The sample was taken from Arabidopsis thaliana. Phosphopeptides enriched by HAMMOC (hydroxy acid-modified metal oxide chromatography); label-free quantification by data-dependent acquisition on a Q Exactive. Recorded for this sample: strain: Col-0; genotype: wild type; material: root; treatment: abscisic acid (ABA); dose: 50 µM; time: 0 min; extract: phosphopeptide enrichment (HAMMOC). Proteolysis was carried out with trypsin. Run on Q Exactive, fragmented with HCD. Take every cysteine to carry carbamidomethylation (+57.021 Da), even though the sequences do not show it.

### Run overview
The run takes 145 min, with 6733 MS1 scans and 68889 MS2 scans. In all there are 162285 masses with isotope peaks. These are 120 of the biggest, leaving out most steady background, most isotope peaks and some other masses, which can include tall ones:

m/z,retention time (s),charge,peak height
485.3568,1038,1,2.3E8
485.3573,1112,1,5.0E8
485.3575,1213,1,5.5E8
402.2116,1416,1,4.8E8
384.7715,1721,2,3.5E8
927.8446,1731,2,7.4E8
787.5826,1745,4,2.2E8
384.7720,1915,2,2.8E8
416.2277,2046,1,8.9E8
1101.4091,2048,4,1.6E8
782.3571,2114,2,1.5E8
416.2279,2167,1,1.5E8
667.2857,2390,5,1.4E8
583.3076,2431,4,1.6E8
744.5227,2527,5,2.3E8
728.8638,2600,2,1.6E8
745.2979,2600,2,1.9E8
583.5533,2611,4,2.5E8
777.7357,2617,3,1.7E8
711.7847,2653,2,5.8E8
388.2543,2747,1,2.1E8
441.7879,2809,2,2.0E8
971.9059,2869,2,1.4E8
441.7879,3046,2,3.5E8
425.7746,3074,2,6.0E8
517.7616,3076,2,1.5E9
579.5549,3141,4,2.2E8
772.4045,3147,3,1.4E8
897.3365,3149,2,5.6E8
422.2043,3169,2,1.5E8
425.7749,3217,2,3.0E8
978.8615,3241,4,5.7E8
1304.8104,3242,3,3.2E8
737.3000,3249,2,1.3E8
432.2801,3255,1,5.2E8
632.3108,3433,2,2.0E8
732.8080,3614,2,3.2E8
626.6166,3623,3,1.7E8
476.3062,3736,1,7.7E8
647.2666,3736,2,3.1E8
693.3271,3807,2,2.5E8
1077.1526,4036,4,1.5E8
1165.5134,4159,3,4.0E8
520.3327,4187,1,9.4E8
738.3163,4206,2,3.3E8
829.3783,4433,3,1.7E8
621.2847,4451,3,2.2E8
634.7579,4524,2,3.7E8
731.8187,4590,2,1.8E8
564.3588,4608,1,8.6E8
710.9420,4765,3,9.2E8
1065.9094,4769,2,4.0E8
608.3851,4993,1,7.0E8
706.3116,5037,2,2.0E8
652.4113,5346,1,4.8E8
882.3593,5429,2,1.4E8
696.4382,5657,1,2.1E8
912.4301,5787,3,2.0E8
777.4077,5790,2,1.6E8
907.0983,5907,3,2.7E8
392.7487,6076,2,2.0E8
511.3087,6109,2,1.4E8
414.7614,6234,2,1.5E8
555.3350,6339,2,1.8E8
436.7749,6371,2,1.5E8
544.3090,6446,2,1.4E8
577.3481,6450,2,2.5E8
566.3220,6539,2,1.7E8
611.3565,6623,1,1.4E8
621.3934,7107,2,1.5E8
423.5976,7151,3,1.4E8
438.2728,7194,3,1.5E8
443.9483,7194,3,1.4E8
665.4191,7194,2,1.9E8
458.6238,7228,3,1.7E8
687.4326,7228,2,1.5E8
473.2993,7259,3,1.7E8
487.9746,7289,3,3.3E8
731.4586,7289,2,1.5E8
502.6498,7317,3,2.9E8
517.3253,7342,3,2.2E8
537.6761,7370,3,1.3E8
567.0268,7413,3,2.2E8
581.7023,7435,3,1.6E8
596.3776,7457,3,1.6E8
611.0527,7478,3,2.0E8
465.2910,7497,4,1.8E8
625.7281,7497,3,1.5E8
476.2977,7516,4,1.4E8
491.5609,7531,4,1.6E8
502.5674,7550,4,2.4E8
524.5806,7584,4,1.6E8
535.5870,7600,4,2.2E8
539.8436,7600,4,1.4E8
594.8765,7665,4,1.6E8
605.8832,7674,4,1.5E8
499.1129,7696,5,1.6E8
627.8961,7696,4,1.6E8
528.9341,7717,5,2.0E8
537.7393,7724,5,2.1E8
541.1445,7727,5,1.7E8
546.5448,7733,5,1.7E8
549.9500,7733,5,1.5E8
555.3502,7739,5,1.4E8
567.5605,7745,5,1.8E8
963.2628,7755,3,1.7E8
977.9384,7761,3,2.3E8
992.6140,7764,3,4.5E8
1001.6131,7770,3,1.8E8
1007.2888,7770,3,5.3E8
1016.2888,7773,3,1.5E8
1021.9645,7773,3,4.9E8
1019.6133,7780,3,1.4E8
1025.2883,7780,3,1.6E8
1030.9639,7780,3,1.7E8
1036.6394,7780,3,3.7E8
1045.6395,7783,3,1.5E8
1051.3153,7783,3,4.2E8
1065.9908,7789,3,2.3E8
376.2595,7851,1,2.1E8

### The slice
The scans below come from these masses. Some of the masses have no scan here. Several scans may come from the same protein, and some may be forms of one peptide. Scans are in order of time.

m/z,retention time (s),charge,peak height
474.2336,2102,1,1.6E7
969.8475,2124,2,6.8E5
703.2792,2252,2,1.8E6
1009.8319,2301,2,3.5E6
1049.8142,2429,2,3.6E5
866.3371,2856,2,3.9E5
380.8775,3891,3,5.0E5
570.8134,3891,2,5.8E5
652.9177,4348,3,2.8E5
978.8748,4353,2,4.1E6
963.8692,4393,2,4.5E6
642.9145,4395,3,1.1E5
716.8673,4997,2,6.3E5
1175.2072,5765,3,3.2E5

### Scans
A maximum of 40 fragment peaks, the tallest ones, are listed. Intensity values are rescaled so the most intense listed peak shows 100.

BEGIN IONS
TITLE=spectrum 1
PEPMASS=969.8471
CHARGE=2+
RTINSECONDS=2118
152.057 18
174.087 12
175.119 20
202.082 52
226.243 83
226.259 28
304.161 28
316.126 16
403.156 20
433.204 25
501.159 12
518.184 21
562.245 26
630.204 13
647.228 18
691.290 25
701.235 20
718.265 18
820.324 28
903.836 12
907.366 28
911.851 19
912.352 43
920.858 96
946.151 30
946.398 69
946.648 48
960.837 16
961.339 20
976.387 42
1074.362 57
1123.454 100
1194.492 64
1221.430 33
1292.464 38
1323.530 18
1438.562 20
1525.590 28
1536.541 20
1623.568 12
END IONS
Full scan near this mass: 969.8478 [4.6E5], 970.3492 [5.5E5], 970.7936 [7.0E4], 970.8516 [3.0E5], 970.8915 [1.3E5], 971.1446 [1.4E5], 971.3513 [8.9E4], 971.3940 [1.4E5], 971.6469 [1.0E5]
Candidates, best first:
#1 NSNSDEAFS(+79.97)SEEEEER [75%]
#2 NSNSDEAFSS(+79.97)EEEEER [20%]
Positional isomers that this scan does not fully resolve.
Source protein: ISWI chromatin-remodeling complex ATPase CHR11 (CHR11, Q8RWY3)
Peak annotations for the first candidate:
* 175.119 = y1
* 304.161 = y2
* 433.204 = y3
* 562.245 = y4
* 691.290 = y5
* 907.366 = y7
* 1074.362 = y8
* 1221.430 = y9
* 1292.464 = y10
* 1536.541 = y12
* 1623.568 = y13
* 202.082 = b2
* 316.126 = b3
* 403.156 = b4
* 518.184 = b5
* 647.228 = b6
* 718.265 = b7
* 976.387 = y8-H3PO4
* 1123.454 = y9-H3PO4
* 1194.492 = y10-H3PO4
* 1323.530 = y11-H3PO4
* 1438.562 = y12-H3PO4
* 1525.590 = y13-H3PO4
* 501.159 = b5-NH3
* 630.204 = b6-NH3
* 701.235 = b7-NH3
* 174.087 = a2
* 920.858 = precursor-H3PO4 2+
* 960.837 = precursor-H2O 2+
* 961.339 = precursor-NH3 2+

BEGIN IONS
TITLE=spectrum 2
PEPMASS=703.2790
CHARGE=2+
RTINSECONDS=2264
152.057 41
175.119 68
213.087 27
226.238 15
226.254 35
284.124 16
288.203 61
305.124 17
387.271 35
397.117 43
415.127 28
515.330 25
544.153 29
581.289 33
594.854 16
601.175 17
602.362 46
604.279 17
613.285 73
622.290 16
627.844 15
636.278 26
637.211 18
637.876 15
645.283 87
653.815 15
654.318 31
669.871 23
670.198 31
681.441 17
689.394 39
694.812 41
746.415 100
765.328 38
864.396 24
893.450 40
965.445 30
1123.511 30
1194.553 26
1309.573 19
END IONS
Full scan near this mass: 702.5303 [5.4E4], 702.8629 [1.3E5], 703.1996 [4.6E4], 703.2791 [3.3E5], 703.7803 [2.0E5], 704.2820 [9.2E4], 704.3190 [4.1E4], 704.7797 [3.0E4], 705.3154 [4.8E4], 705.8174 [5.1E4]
Candidates, best first: unidentified

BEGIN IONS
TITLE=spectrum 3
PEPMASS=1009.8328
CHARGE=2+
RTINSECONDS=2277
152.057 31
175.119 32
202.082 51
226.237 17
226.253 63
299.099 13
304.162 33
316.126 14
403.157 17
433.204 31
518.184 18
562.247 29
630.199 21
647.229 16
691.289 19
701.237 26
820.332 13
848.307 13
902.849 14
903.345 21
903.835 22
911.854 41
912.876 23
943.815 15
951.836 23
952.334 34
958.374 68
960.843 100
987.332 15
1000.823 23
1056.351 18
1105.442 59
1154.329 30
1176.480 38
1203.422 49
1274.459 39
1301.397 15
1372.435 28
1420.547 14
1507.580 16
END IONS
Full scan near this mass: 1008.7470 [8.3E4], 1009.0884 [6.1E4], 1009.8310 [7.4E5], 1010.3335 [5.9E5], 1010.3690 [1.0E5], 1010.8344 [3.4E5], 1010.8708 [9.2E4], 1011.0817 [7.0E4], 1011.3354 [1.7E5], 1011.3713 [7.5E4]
Candidates, best first:
#1 NSNSDEAFS(+79.97)S(+79.97)EEEEER [99%]
Source protein: ISWI chromatin-remodeling complex ATPase CHR11 (CHR11, Q8RWY3)
Peak annotations:
* 175.119 = y1
* 304.162 = y2
* 433.204 = y3
* 562.247 = y4
* 691.289 = y5
* 820.332 = y6
* 987.332 = y7
* 1154.329 = y8
* 1301.397 = y9
* 1372.435 = y10
* 202.082 = b2
* 316.126 = b3
* 403.157 = b4
* 518.184 = b5
* 647.229 = b6
* 1056.351 = y8-H3PO4
* 1203.422 = y9-H3PO4
* 1274.459 = y10-H3PO4
* 299.099 = b3-NH3
* 630.199 = b6-NH3
* 701.237 = b7-NH3
* 848.307 = b8-NH3
* 960.843 = precursor-H3PO4 2+
* 1000.823 = precursor-H2O 2+

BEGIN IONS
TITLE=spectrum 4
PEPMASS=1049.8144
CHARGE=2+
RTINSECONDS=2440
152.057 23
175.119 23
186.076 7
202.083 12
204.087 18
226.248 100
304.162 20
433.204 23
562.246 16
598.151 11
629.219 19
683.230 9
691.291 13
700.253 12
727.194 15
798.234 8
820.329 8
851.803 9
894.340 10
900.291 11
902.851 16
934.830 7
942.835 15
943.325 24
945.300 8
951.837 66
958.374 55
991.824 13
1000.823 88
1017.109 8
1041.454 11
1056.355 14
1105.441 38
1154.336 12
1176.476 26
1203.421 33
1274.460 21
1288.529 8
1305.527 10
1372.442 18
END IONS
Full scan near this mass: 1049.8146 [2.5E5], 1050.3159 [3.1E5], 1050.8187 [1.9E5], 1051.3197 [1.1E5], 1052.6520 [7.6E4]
Compared with scan 3, this peptide measures about 79.96 Da heavier. The peaks in common include scan 3's y1, y2, y3, y4, y5, y6, y8 and y10. Moved by the same mass: that scan's b5 to 598.151, b6 to 727.194.
Candidates, best first:
#1 NSNS(+79.97)DEAFS(+79.97)S(+79.97)EEEEER [95%]
Source protein: ISWI chromatin-remodeling complex ATPase CHR11 (CHR11, Q8RWY3)
Peak annotations:
* 175.119 = y1
* 304.162 = y2
* 433.204 = y3
* 562.246 = y4
* 691.291 = y5
* 820.329 = y6
* 1154.336 = y8
* 1372.442 = y10
* 202.083 = b2
* 598.151 = b5
* 727.194 = b6
* 798.234 = b7
* 945.300 = b8
* 1056.355 = y8-H3PO4
* 1203.421 = y9-H3PO4
* 1274.460 = y10-H3PO4
* 900.291 = y14-H3PO4 2+
* 629.219 = b6-H3PO4
* 700.253 = b7-H3PO4
* 1000.823 = precursor-H3PO4 2+

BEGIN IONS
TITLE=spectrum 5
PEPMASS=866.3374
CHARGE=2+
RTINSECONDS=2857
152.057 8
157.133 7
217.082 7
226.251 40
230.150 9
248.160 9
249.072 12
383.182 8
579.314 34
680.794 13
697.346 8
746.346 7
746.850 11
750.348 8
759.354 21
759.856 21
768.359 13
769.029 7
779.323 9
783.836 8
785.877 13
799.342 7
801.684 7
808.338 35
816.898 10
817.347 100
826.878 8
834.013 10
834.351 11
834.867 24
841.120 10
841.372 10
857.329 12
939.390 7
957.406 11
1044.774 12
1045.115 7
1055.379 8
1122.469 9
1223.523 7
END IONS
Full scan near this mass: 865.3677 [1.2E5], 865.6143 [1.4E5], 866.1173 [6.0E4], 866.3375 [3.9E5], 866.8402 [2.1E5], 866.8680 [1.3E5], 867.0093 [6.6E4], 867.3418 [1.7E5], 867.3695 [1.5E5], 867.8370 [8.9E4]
Candidates, best first:
#1 S(+79.97)FGHTSSSTT(+79.97)PSFTK [35%]
#2 S(+79.97)FGHTSSS(+79.97)TTPSFTK [20%]
#3 S(+79.97)FGHTSS(+79.97)STTPSFTK [15%]
#4 S(+79.97)FGHTS(+79.97)SSTTPSFTK [10%]
Positional isomers that this scan does not fully resolve.
Source protein: SAUR-like auxin-responsive protein family (At5g50760, A0A178UEA1), if the peptide is right
Peak annotations for the first candidate:
* 248.160 = y2
* 579.314 = y5
* 1122.469 = y10
* 1223.523 = y11
* 680.794 = y12 2+
* 230.150 = y2-H2O
* 1055.379 = b10-H3PO4
* 817.347 = precursor-H3PO4 2+
* 857.329 = precursor-H2O 2+

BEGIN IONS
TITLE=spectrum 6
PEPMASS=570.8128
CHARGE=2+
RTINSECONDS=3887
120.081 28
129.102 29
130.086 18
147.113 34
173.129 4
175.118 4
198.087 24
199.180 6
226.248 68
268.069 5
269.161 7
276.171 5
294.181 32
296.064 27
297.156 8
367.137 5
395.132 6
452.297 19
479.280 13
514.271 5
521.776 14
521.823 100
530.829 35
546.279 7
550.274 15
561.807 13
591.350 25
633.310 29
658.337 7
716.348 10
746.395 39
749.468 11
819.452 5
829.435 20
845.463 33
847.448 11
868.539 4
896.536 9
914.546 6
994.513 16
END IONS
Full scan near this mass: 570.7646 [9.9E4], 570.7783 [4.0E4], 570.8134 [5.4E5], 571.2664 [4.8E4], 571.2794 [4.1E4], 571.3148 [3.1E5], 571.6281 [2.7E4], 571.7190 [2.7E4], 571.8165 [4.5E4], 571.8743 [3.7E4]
Candidates, best first:
#1 LLRS(+79.97)PSLFK [99%]
Source protein: SAUR-like auxin-responsive protein family (At5g50760, A0A178UEA1)
Peak annotations:
* 147.113 = y1
* 294.181 = y2
* 591.350 = y5
* 514.271 = y8 2+
* 550.274 = b4
* 847.448 = b7
* 994.513 = b8
* 129.102 = y1-H2O
* 130.086 = y1-NH3
* 276.171 = y2-H2O
* 452.297 = b4-H3PO4
* 716.348 = b6-H2O
* 749.468 = b7-H3PO4
* 829.435 = b7-H2O
* 896.536 = b8-H3PO4
* 199.180 = a2
* 819.452 = a7
* 521.823 = precursor-H3PO4 2+
* 561.807 = precursor-H2O 2+
* 120.081 = imm(F)

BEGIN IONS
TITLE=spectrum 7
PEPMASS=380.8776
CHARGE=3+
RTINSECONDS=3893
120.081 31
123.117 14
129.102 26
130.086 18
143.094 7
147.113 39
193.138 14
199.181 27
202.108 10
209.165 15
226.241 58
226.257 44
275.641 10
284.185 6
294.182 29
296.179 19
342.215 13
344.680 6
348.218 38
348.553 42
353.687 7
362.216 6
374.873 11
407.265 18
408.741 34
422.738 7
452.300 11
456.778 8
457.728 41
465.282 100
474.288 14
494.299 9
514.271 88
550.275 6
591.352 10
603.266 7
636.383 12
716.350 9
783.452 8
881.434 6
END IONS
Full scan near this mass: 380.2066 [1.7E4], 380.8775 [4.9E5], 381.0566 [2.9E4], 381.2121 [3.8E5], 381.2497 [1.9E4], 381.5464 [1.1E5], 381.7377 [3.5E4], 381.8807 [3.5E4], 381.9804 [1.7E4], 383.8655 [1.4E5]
Same neutral mass as scan 6, at another charge and at about the same time. Recurring here: scan 6's b4, y1, y2, y5 and y8 2+.
Candidates, best first:
#1 LLRS(+79.97)PSLFK [99%]
Source protein: SAUR-like auxin-responsive protein family (At5g50760, A0A178UEA1)
Peak annotations:
* 147.113 = y1
* 294.182 = y2
* 407.265 = y3
* 494.299 = y4
* 591.352 = y5
* 296.179 = y5 2+
* 457.728 = y7 2+
* 514.271 = y8 2+
* 550.275 = b4
* 275.641 = b4 2+
* 129.102 = y1-H2O
* 130.086 = y1-NH3
* 408.741 = y7-H3PO4 2+
* 465.282 = y8-H3PO4 2+
* 209.165 = b2-H2O
* 452.300 = b4-H3PO4
* 636.383 = b6-H3PO4
* 716.350 = b6-H2O
* 199.181 = a2
* 348.218 = precursor-H3PO4 3+
* 374.873 = precursor-H2O 3+
* 120.081 = imm(F)
* 348.553 = precursor-H3PO4 3+ iso1

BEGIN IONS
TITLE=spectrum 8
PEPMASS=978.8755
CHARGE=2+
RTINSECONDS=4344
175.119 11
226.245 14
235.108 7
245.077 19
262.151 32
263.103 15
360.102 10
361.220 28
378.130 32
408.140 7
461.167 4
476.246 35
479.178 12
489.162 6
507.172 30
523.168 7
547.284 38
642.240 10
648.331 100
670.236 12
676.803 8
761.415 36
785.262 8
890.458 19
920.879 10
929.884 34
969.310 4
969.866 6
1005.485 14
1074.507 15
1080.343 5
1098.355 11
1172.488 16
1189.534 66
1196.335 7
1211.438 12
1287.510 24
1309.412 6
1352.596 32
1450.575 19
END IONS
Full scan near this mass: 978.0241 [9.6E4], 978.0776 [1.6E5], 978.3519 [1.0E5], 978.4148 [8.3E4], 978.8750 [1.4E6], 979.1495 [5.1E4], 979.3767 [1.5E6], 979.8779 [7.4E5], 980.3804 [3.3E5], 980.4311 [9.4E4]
Candidates, best first:
#1 FDDEYDS(+79.97)DEITADVSR [99%]
Source protein: Coiled-coil domain-containing protein SCD2 (AN1_LOCUS19250, A0A654FSI5)
Peak annotations:
* 175.119 = y1
* 262.151 = y2
* 361.220 = y3
* 476.246 = y4
* 547.284 = y5
* 648.331 = y6
* 761.415 = y7
* 890.458 = y8
* 1005.485 = y9
* 1172.488 = y10
* 1287.510 = y11
* 1450.575 = y12
* 263.103 = b2
* 378.130 = b3
* 507.172 = b4
* 670.236 = b5
* 785.262 = b6
* 1196.335 = b9
* 1309.412 = b10
* 1074.507 = y10-H3PO4
* 1189.534 = y11-H3PO4
* 1352.596 = y12-H3PO4
* 676.803 = y12-H3PO4 2+
* 489.162 = b4-H2O
* 969.310 = b8-H3PO4
* 1098.355 = b9-H3PO4
* 1211.438 = b10-H3PO4
* 235.108 = a2
* 479.178 = a4
* 642.240 = a5
* 929.884 = precursor-H3PO4 2+
* 969.866 = precursor-H2O 2+
* 245.077 = DE internal
* 360.102 = DDE internal
* 408.140 = DEY internal
* 523.168 = DDEY internal

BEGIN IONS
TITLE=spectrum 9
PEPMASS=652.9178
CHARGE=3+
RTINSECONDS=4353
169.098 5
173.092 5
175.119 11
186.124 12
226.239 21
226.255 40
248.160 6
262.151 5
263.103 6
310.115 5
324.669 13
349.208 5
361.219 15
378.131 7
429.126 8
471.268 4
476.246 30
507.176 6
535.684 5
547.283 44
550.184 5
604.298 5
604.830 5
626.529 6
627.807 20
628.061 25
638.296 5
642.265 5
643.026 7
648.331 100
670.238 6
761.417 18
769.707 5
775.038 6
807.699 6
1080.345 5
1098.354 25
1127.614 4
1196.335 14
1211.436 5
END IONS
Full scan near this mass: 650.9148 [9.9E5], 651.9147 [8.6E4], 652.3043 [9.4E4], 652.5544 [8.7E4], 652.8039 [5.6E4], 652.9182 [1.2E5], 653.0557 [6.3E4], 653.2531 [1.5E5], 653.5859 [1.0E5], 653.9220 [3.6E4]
Same neutral mass as scan 8, at another charge and at about the same time. The peaks in common include that scan's b9, y1, y2, y3, y4, y5, y6 and y7.
Candidates, best first:
#1 FDDEYDS(+79.97)DEITADVSR [99%]
Source protein: Coiled-coil domain-containing protein SCD2 (AN1_LOCUS19250, A0A654FSI5)
Peak annotations:
* 175.119 = y1
* 262.151 = y2
* 361.219 = y3
* 476.246 = y4
* 547.283 = y5
* 648.331 = y6
* 324.669 = y6 2+
* 761.417 = y7
* 263.103 = b2
* 378.131 = b3
* 507.176 = b4
* 670.238 = b5
* 1196.335 = b9
* 1098.354 = b9-H3PO4
* 1211.436 = b10-H3PO4
* 173.092 = TA internal

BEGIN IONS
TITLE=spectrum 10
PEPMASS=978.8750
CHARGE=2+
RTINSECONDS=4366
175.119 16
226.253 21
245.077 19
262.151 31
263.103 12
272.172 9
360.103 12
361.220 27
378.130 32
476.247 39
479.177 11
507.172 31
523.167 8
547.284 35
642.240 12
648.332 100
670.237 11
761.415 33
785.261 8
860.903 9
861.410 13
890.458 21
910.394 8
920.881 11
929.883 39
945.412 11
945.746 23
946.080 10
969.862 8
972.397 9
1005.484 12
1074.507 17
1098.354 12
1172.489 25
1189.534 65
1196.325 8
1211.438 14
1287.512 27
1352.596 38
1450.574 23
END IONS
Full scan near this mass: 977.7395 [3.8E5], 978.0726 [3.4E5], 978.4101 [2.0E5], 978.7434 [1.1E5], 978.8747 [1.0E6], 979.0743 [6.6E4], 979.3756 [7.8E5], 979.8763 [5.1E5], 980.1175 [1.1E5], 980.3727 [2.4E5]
The same precursor as scan 8 and at about the same time. The peaks in common include that scan's y5, y6, y7, y8, y9, y10, y11 and y12.
Candidates, best first:
#1 FDDEYDS(+79.97)DEITADVSR [99%]
Source protein: Coiled-coil domain-containing protein SCD2 (AN1_LOCUS19250, A0A654FSI5)
Peak annotations:
* 175.119 = y1
* 262.151 = y2
* 361.220 = y3
* 476.247 = y4
* 547.284 = y5
* 648.332 = y6
* 761.415 = y7
* 890.458 = y8
* 1005.484 = y9
* 1172.489 = y10
* 1287.512 = y11
* 1450.574 = y12
* 263.103 = b2
* 378.130 = b3
* 507.172 = b4
* 670.237 = b5
* 785.261 = b6
* 1196.325 = b9
* 1074.507 = y10-H3PO4
* 1189.534 = y11-H3PO4
* 1352.596 = y12-H3PO4
* 1098.354 = b9-H3PO4
* 1211.438 = b10-H3PO4
* 479.177 = a4
* 642.240 = a5
* 929.883 = precursor-H3PO4 2+
* 969.862 = precursor-H2O 2+
* 245.077 = DE internal
* 360.103 = DDE internal
* 523.167 = DDEY internal

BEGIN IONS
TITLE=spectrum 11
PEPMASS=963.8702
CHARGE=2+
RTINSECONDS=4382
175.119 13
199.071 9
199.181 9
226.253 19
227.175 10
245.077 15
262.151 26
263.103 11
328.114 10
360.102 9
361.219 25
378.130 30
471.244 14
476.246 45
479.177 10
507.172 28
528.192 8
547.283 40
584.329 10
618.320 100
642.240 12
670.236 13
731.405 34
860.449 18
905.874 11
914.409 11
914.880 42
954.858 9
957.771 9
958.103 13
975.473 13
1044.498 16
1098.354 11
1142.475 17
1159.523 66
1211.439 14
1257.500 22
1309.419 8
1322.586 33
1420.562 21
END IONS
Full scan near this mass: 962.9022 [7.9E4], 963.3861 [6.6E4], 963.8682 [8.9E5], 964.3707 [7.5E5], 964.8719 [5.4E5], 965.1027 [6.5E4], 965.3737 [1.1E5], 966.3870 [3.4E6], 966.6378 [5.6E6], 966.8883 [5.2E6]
Candidates, best first:
#1 FDDEYDS(+79.97)DEIAADVSR [99%]
Source protein: Coiled-coil domain-containing protein SCD2 (AN1_LOCUS19250, A0A654FSI5)
Peak annotations:
* 175.119 = y1
* 262.151 = y2
* 361.219 = y3
* 476.246 = y4
* 547.283 = y5
* 618.320 = y6
* 731.405 = y7
* 860.449 = y8
* 975.473 = y9
* 1142.475 = y10
* 1257.500 = y11
* 1420.562 = y12
* 263.103 = b2
* 378.130 = b3
* 507.172 = b4
* 670.236 = b5
* 1309.419 = b10
* 1044.498 = y10-H3PO4
* 1159.523 = y11-H3PO4
* 1322.586 = y12-H3PO4
* 1098.354 = b9-H3PO4
* 1211.439 = b10-H3PO4
* 479.177 = a4
* 642.240 = a5
* 914.880 = precursor-H3PO4 2+
* 954.858 = precursor-H2O 2+
* 245.077 = DE internal
* 360.102 = DDE internal

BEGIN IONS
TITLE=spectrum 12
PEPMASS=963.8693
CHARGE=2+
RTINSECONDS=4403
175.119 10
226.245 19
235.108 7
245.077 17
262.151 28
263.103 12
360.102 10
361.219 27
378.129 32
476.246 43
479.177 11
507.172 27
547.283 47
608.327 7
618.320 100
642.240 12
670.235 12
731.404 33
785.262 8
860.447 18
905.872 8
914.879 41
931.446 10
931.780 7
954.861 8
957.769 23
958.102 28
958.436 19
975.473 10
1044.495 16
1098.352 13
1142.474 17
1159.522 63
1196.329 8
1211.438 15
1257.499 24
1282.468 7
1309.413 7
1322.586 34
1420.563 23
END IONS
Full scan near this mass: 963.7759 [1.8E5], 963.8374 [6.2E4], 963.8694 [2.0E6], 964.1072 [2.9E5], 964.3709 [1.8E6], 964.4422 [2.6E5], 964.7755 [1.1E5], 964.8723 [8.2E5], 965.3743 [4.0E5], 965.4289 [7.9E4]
Same precursor as scan 11 and at about the same time. The peaks in common include scan 11's y5, y6, y7, y8, y9, y10, y11 and y12.
Candidates, best first:
#1 FDDEYDS(+79.97)DEIAADVSR [99%]
Source protein: Coiled-coil domain-containing protein SCD2 (AN1_LOCUS19250, A0A654FSI5)
Peak annotations:
* 175.119 = y1
* 262.151 = y2
* 361.219 = y3
* 476.246 = y4
* 547.283 = y5
* 618.320 = y6
* 731.404 = y7
* 860.447 = y8
* 975.473 = y9
* 1142.474 = y10
* 1257.499 = y11
* 1420.563 = y12
* 263.103 = b2
* 378.129 = b3
* 507.172 = b4
* 670.235 = b5
* 785.262 = b6
* 1196.329 = b9
* 1309.413 = b10
* 1044.495 = y10-H3PO4
* 1159.522 = y11-H3PO4
* 1322.586 = y12-H3PO4
* 1098.352 = b9-H3PO4
* 1211.438 = b10-H3PO4
* 1282.468 = b11-H3PO4
* 235.108 = a2
* 479.177 = a4
* 642.240 = a5
* 914.879 = precursor-H3PO4 2+
* 954.861 = precursor-H2O 2+
* 245.077 = DE internal
* 360.102 = DDE internal

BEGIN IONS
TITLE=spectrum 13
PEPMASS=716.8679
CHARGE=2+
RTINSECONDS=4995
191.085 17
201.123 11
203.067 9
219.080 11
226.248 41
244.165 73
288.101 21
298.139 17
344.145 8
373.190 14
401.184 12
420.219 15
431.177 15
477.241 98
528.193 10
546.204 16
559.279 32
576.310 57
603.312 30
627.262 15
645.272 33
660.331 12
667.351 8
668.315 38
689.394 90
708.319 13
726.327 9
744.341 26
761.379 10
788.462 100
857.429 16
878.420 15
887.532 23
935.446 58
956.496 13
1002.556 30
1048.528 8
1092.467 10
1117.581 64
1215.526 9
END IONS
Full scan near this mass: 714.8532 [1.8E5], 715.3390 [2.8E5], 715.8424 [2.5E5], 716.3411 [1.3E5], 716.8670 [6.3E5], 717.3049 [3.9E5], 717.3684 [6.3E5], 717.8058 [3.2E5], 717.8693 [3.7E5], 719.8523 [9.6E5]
Candidates, best first:
#1 N(+0.98)SIDDVVLVGGSTR [99%]
Source protein: Heat shock 70 kDa protein 3 (HSP70-3, O65719)
Peak annotations:
* 420.219 = y4
* 477.241 = y5
* 576.310 = y6
* 689.394 = y7
* 788.462 = y8
* 887.532 = y9
* 1002.556 = y10
* 1117.581 = y11
* 203.067 = b2
* 431.177 = b4
* 546.204 = b5
* 645.272 = b6
* 744.341 = b7
* 857.429 = b8
* 956.496 = b9
* 559.279 = y6-NH3
* 298.139 = b3-H2O
* 528.193 = b5-H2O
* 627.262 = b6-H2O
* 726.327 = b7-H2O
* 201.123 = SI internal
* 344.145 = IDD internal

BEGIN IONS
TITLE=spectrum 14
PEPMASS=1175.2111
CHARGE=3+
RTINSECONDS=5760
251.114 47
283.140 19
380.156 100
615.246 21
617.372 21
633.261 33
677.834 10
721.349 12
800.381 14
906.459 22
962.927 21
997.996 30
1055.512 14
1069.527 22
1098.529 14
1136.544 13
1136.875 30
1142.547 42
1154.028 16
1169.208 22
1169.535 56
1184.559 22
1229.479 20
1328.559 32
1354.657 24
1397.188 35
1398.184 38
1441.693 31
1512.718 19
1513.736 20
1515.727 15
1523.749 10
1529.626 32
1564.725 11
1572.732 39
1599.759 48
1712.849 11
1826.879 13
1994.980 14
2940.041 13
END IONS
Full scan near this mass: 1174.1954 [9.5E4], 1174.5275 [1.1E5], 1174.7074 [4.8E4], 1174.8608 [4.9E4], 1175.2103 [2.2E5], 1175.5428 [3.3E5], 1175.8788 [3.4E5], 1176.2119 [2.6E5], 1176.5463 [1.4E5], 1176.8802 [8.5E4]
Candidates, best first:
#1 (+42.01)-AHEPSS(+79.97)PSSNLVSNPANLSASGLDYSSDLSNKR [90%]
#2 (+42.01)-AHEPS(+79.97)SPSSNLVSNPANLSASGLDYSSDLSNKR [5%]
Positional isomers that this scan does not fully resolve.
Source protein: Uncharacterized protein T6H20.50 (T6H20.50, Q9STG4)
Peak annotations for the first candidate:
* 617.372 = y5
* 906.459 = y8
* 1069.527 = y9
* 1184.559 = y10
* 1354.657 = y12
* 677.834 = y12 2+
* 1441.693 = y13
* 721.349 = y13 2+
* 1512.718 = y14
* 1599.759 = y15
* 800.381 = y15 2+
* 1712.849 = y16
* 1826.879 = y17
* 1994.980 = y19
* 997.996 = y19 2+
* 1098.529 = y21 2+
* 1397.188 = y27 2+
* 1572.732 = y30 2+
* 251.114 = b2
* 380.156 = b3
* 1229.479 = b11
* 615.246 = b11 2+
* 1328.559 = b12
* 1529.626 = b14
* 962.927 = b18 2+
* 1523.749 = y30-H3PO4 2+
* 633.261 = b6-H3PO4
* 1142.547 = precursor-H3PO4 3+
* 1169.208 = precursor-H2O 3+
* 1169.535 = precursor-NH3 3+
* 283.140 = NPA internal

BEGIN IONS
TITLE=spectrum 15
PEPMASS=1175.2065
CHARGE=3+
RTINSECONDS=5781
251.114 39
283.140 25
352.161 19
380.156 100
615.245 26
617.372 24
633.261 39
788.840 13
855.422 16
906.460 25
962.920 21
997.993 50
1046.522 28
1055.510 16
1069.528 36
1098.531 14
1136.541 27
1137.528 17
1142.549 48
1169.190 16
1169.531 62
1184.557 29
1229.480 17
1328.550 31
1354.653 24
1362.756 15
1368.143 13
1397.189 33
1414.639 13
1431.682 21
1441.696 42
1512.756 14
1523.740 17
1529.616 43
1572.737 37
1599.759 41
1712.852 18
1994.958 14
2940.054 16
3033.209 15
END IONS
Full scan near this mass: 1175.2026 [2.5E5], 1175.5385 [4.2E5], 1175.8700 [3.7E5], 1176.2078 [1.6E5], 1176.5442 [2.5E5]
The same precursor as scan 14 and at about the same time. Recurring here: scan 14's y13, y15, y16, y19, y19 2+, y21 2+, y27 2+ and y30 2+.
Candidates, best first:
#1 (+42.01)-AHEPSS(+79.97)PSSNLVSNPANLSASGLDYSSDLSNKR [90%]
#2 (+42.01)-AHEPS(+79.97)SPSSNLVSNPANLSASGLDYSSDLSNKR [5%]
Positional isomers that this scan does not fully resolve.
Source protein: Uncharacterized protein T6H20.50 (T6H20.50, Q9STG4)
Peak annotations for the first candidate:
* 617.372 = y5
* 906.460 = y8
* 1069.528 = y9
* 1184.557 = y10
* 1354.653 = y12
* 1441.696 = y13
* 1599.759 = y15
* 1712.852 = y16
* 1994.958 = y19
* 997.993 = y19 2+
* 1098.531 = y21 2+
* 1397.189 = y27 2+
* 1572.737 = y30 2+
* 1137.528 = y32 3+
* 251.114 = b2
* 380.156 = b3
* 1229.480 = b11
* 615.245 = b11 2+
* 1328.550 = b12
* 1529.616 = b14
* 962.920 = b18 2+
* 1431.682 = y28-H3PO4 2+
* 1523.740 = y30-H3PO4 2+
* 633.261 = b6-H3PO4
* 352.161 = a3
* 1142.549 = precursor-H3PO4 3+
* 1169.190 = precursor-H2O 3+
* 1169.531 = precursor-NH3 3+
* 283.140 = NPA internal

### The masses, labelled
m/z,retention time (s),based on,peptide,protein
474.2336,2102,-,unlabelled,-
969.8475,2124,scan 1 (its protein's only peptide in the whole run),NSNSDEAFS(+79.97)SEEEEER (site uncertain),CHR11 (rests on one peptide)
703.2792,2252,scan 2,unlabelled,-
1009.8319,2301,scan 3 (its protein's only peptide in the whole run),NSNSDEAFS(+79.97)S(+79.97)EEEEER,CHR11 (rests on one peptide)
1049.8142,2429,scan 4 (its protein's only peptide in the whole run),NSNS(+79.97)DEAFS(+79.97)S(+79.97)EEEEER,CHR11 (rests on one peptide)
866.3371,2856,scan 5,S(+79.97)FGHTSSSTT(+79.97)PSFTK (only a guess),"SAUR-like auxin-responsive protein family (A0A178UEA1), if the peptide is right"
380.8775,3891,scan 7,LLRS(+79.97)PSLFK,SAUR-like auxin-responsive protein family (A0A178UEA1)
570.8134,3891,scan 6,LLRS(+79.97)PSLFK,SAUR-like auxin-responsive protein family (A0A178UEA1)
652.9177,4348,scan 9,FDDEYDS(+79.97)DEITADVSR,Coiled-coil domain-containing protein SCD2 (A0A654FSI5)
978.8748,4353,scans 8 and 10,FDDEYDS(+79.97)DEITADVSR,Coiled-coil domain-containing protein SCD2 (A0A654FSI5)
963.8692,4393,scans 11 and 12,FDDEYDS(+79.97)DEIAADVSR,Coiled-coil domain-containing protein SCD2 (A0A654FSI5)
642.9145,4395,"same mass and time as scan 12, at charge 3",FDDEYDS(+79.97)DEIAADVSR,Coiled-coil domain-containing protein SCD2 (A0A654FSI5)
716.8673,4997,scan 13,N(+0.98)SIDDVVLVGGSTR,HSP70-3
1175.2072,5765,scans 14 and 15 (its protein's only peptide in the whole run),(+42.01)-AHEPSS(+79.97)PSSNLVSNPANLSASGLDYSSDLSNKR (site uncertain),T6H20.50 (rests on one peptide)

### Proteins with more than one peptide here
- Scans 8, 9, 10, 11 and 12: 2 peptides of Coiled-coil domain-containing protein SCD2 (AN1_LOCUS19250, A0A654FSI5). These scans cover residues 310-325 and 351-366 of its 807 residues.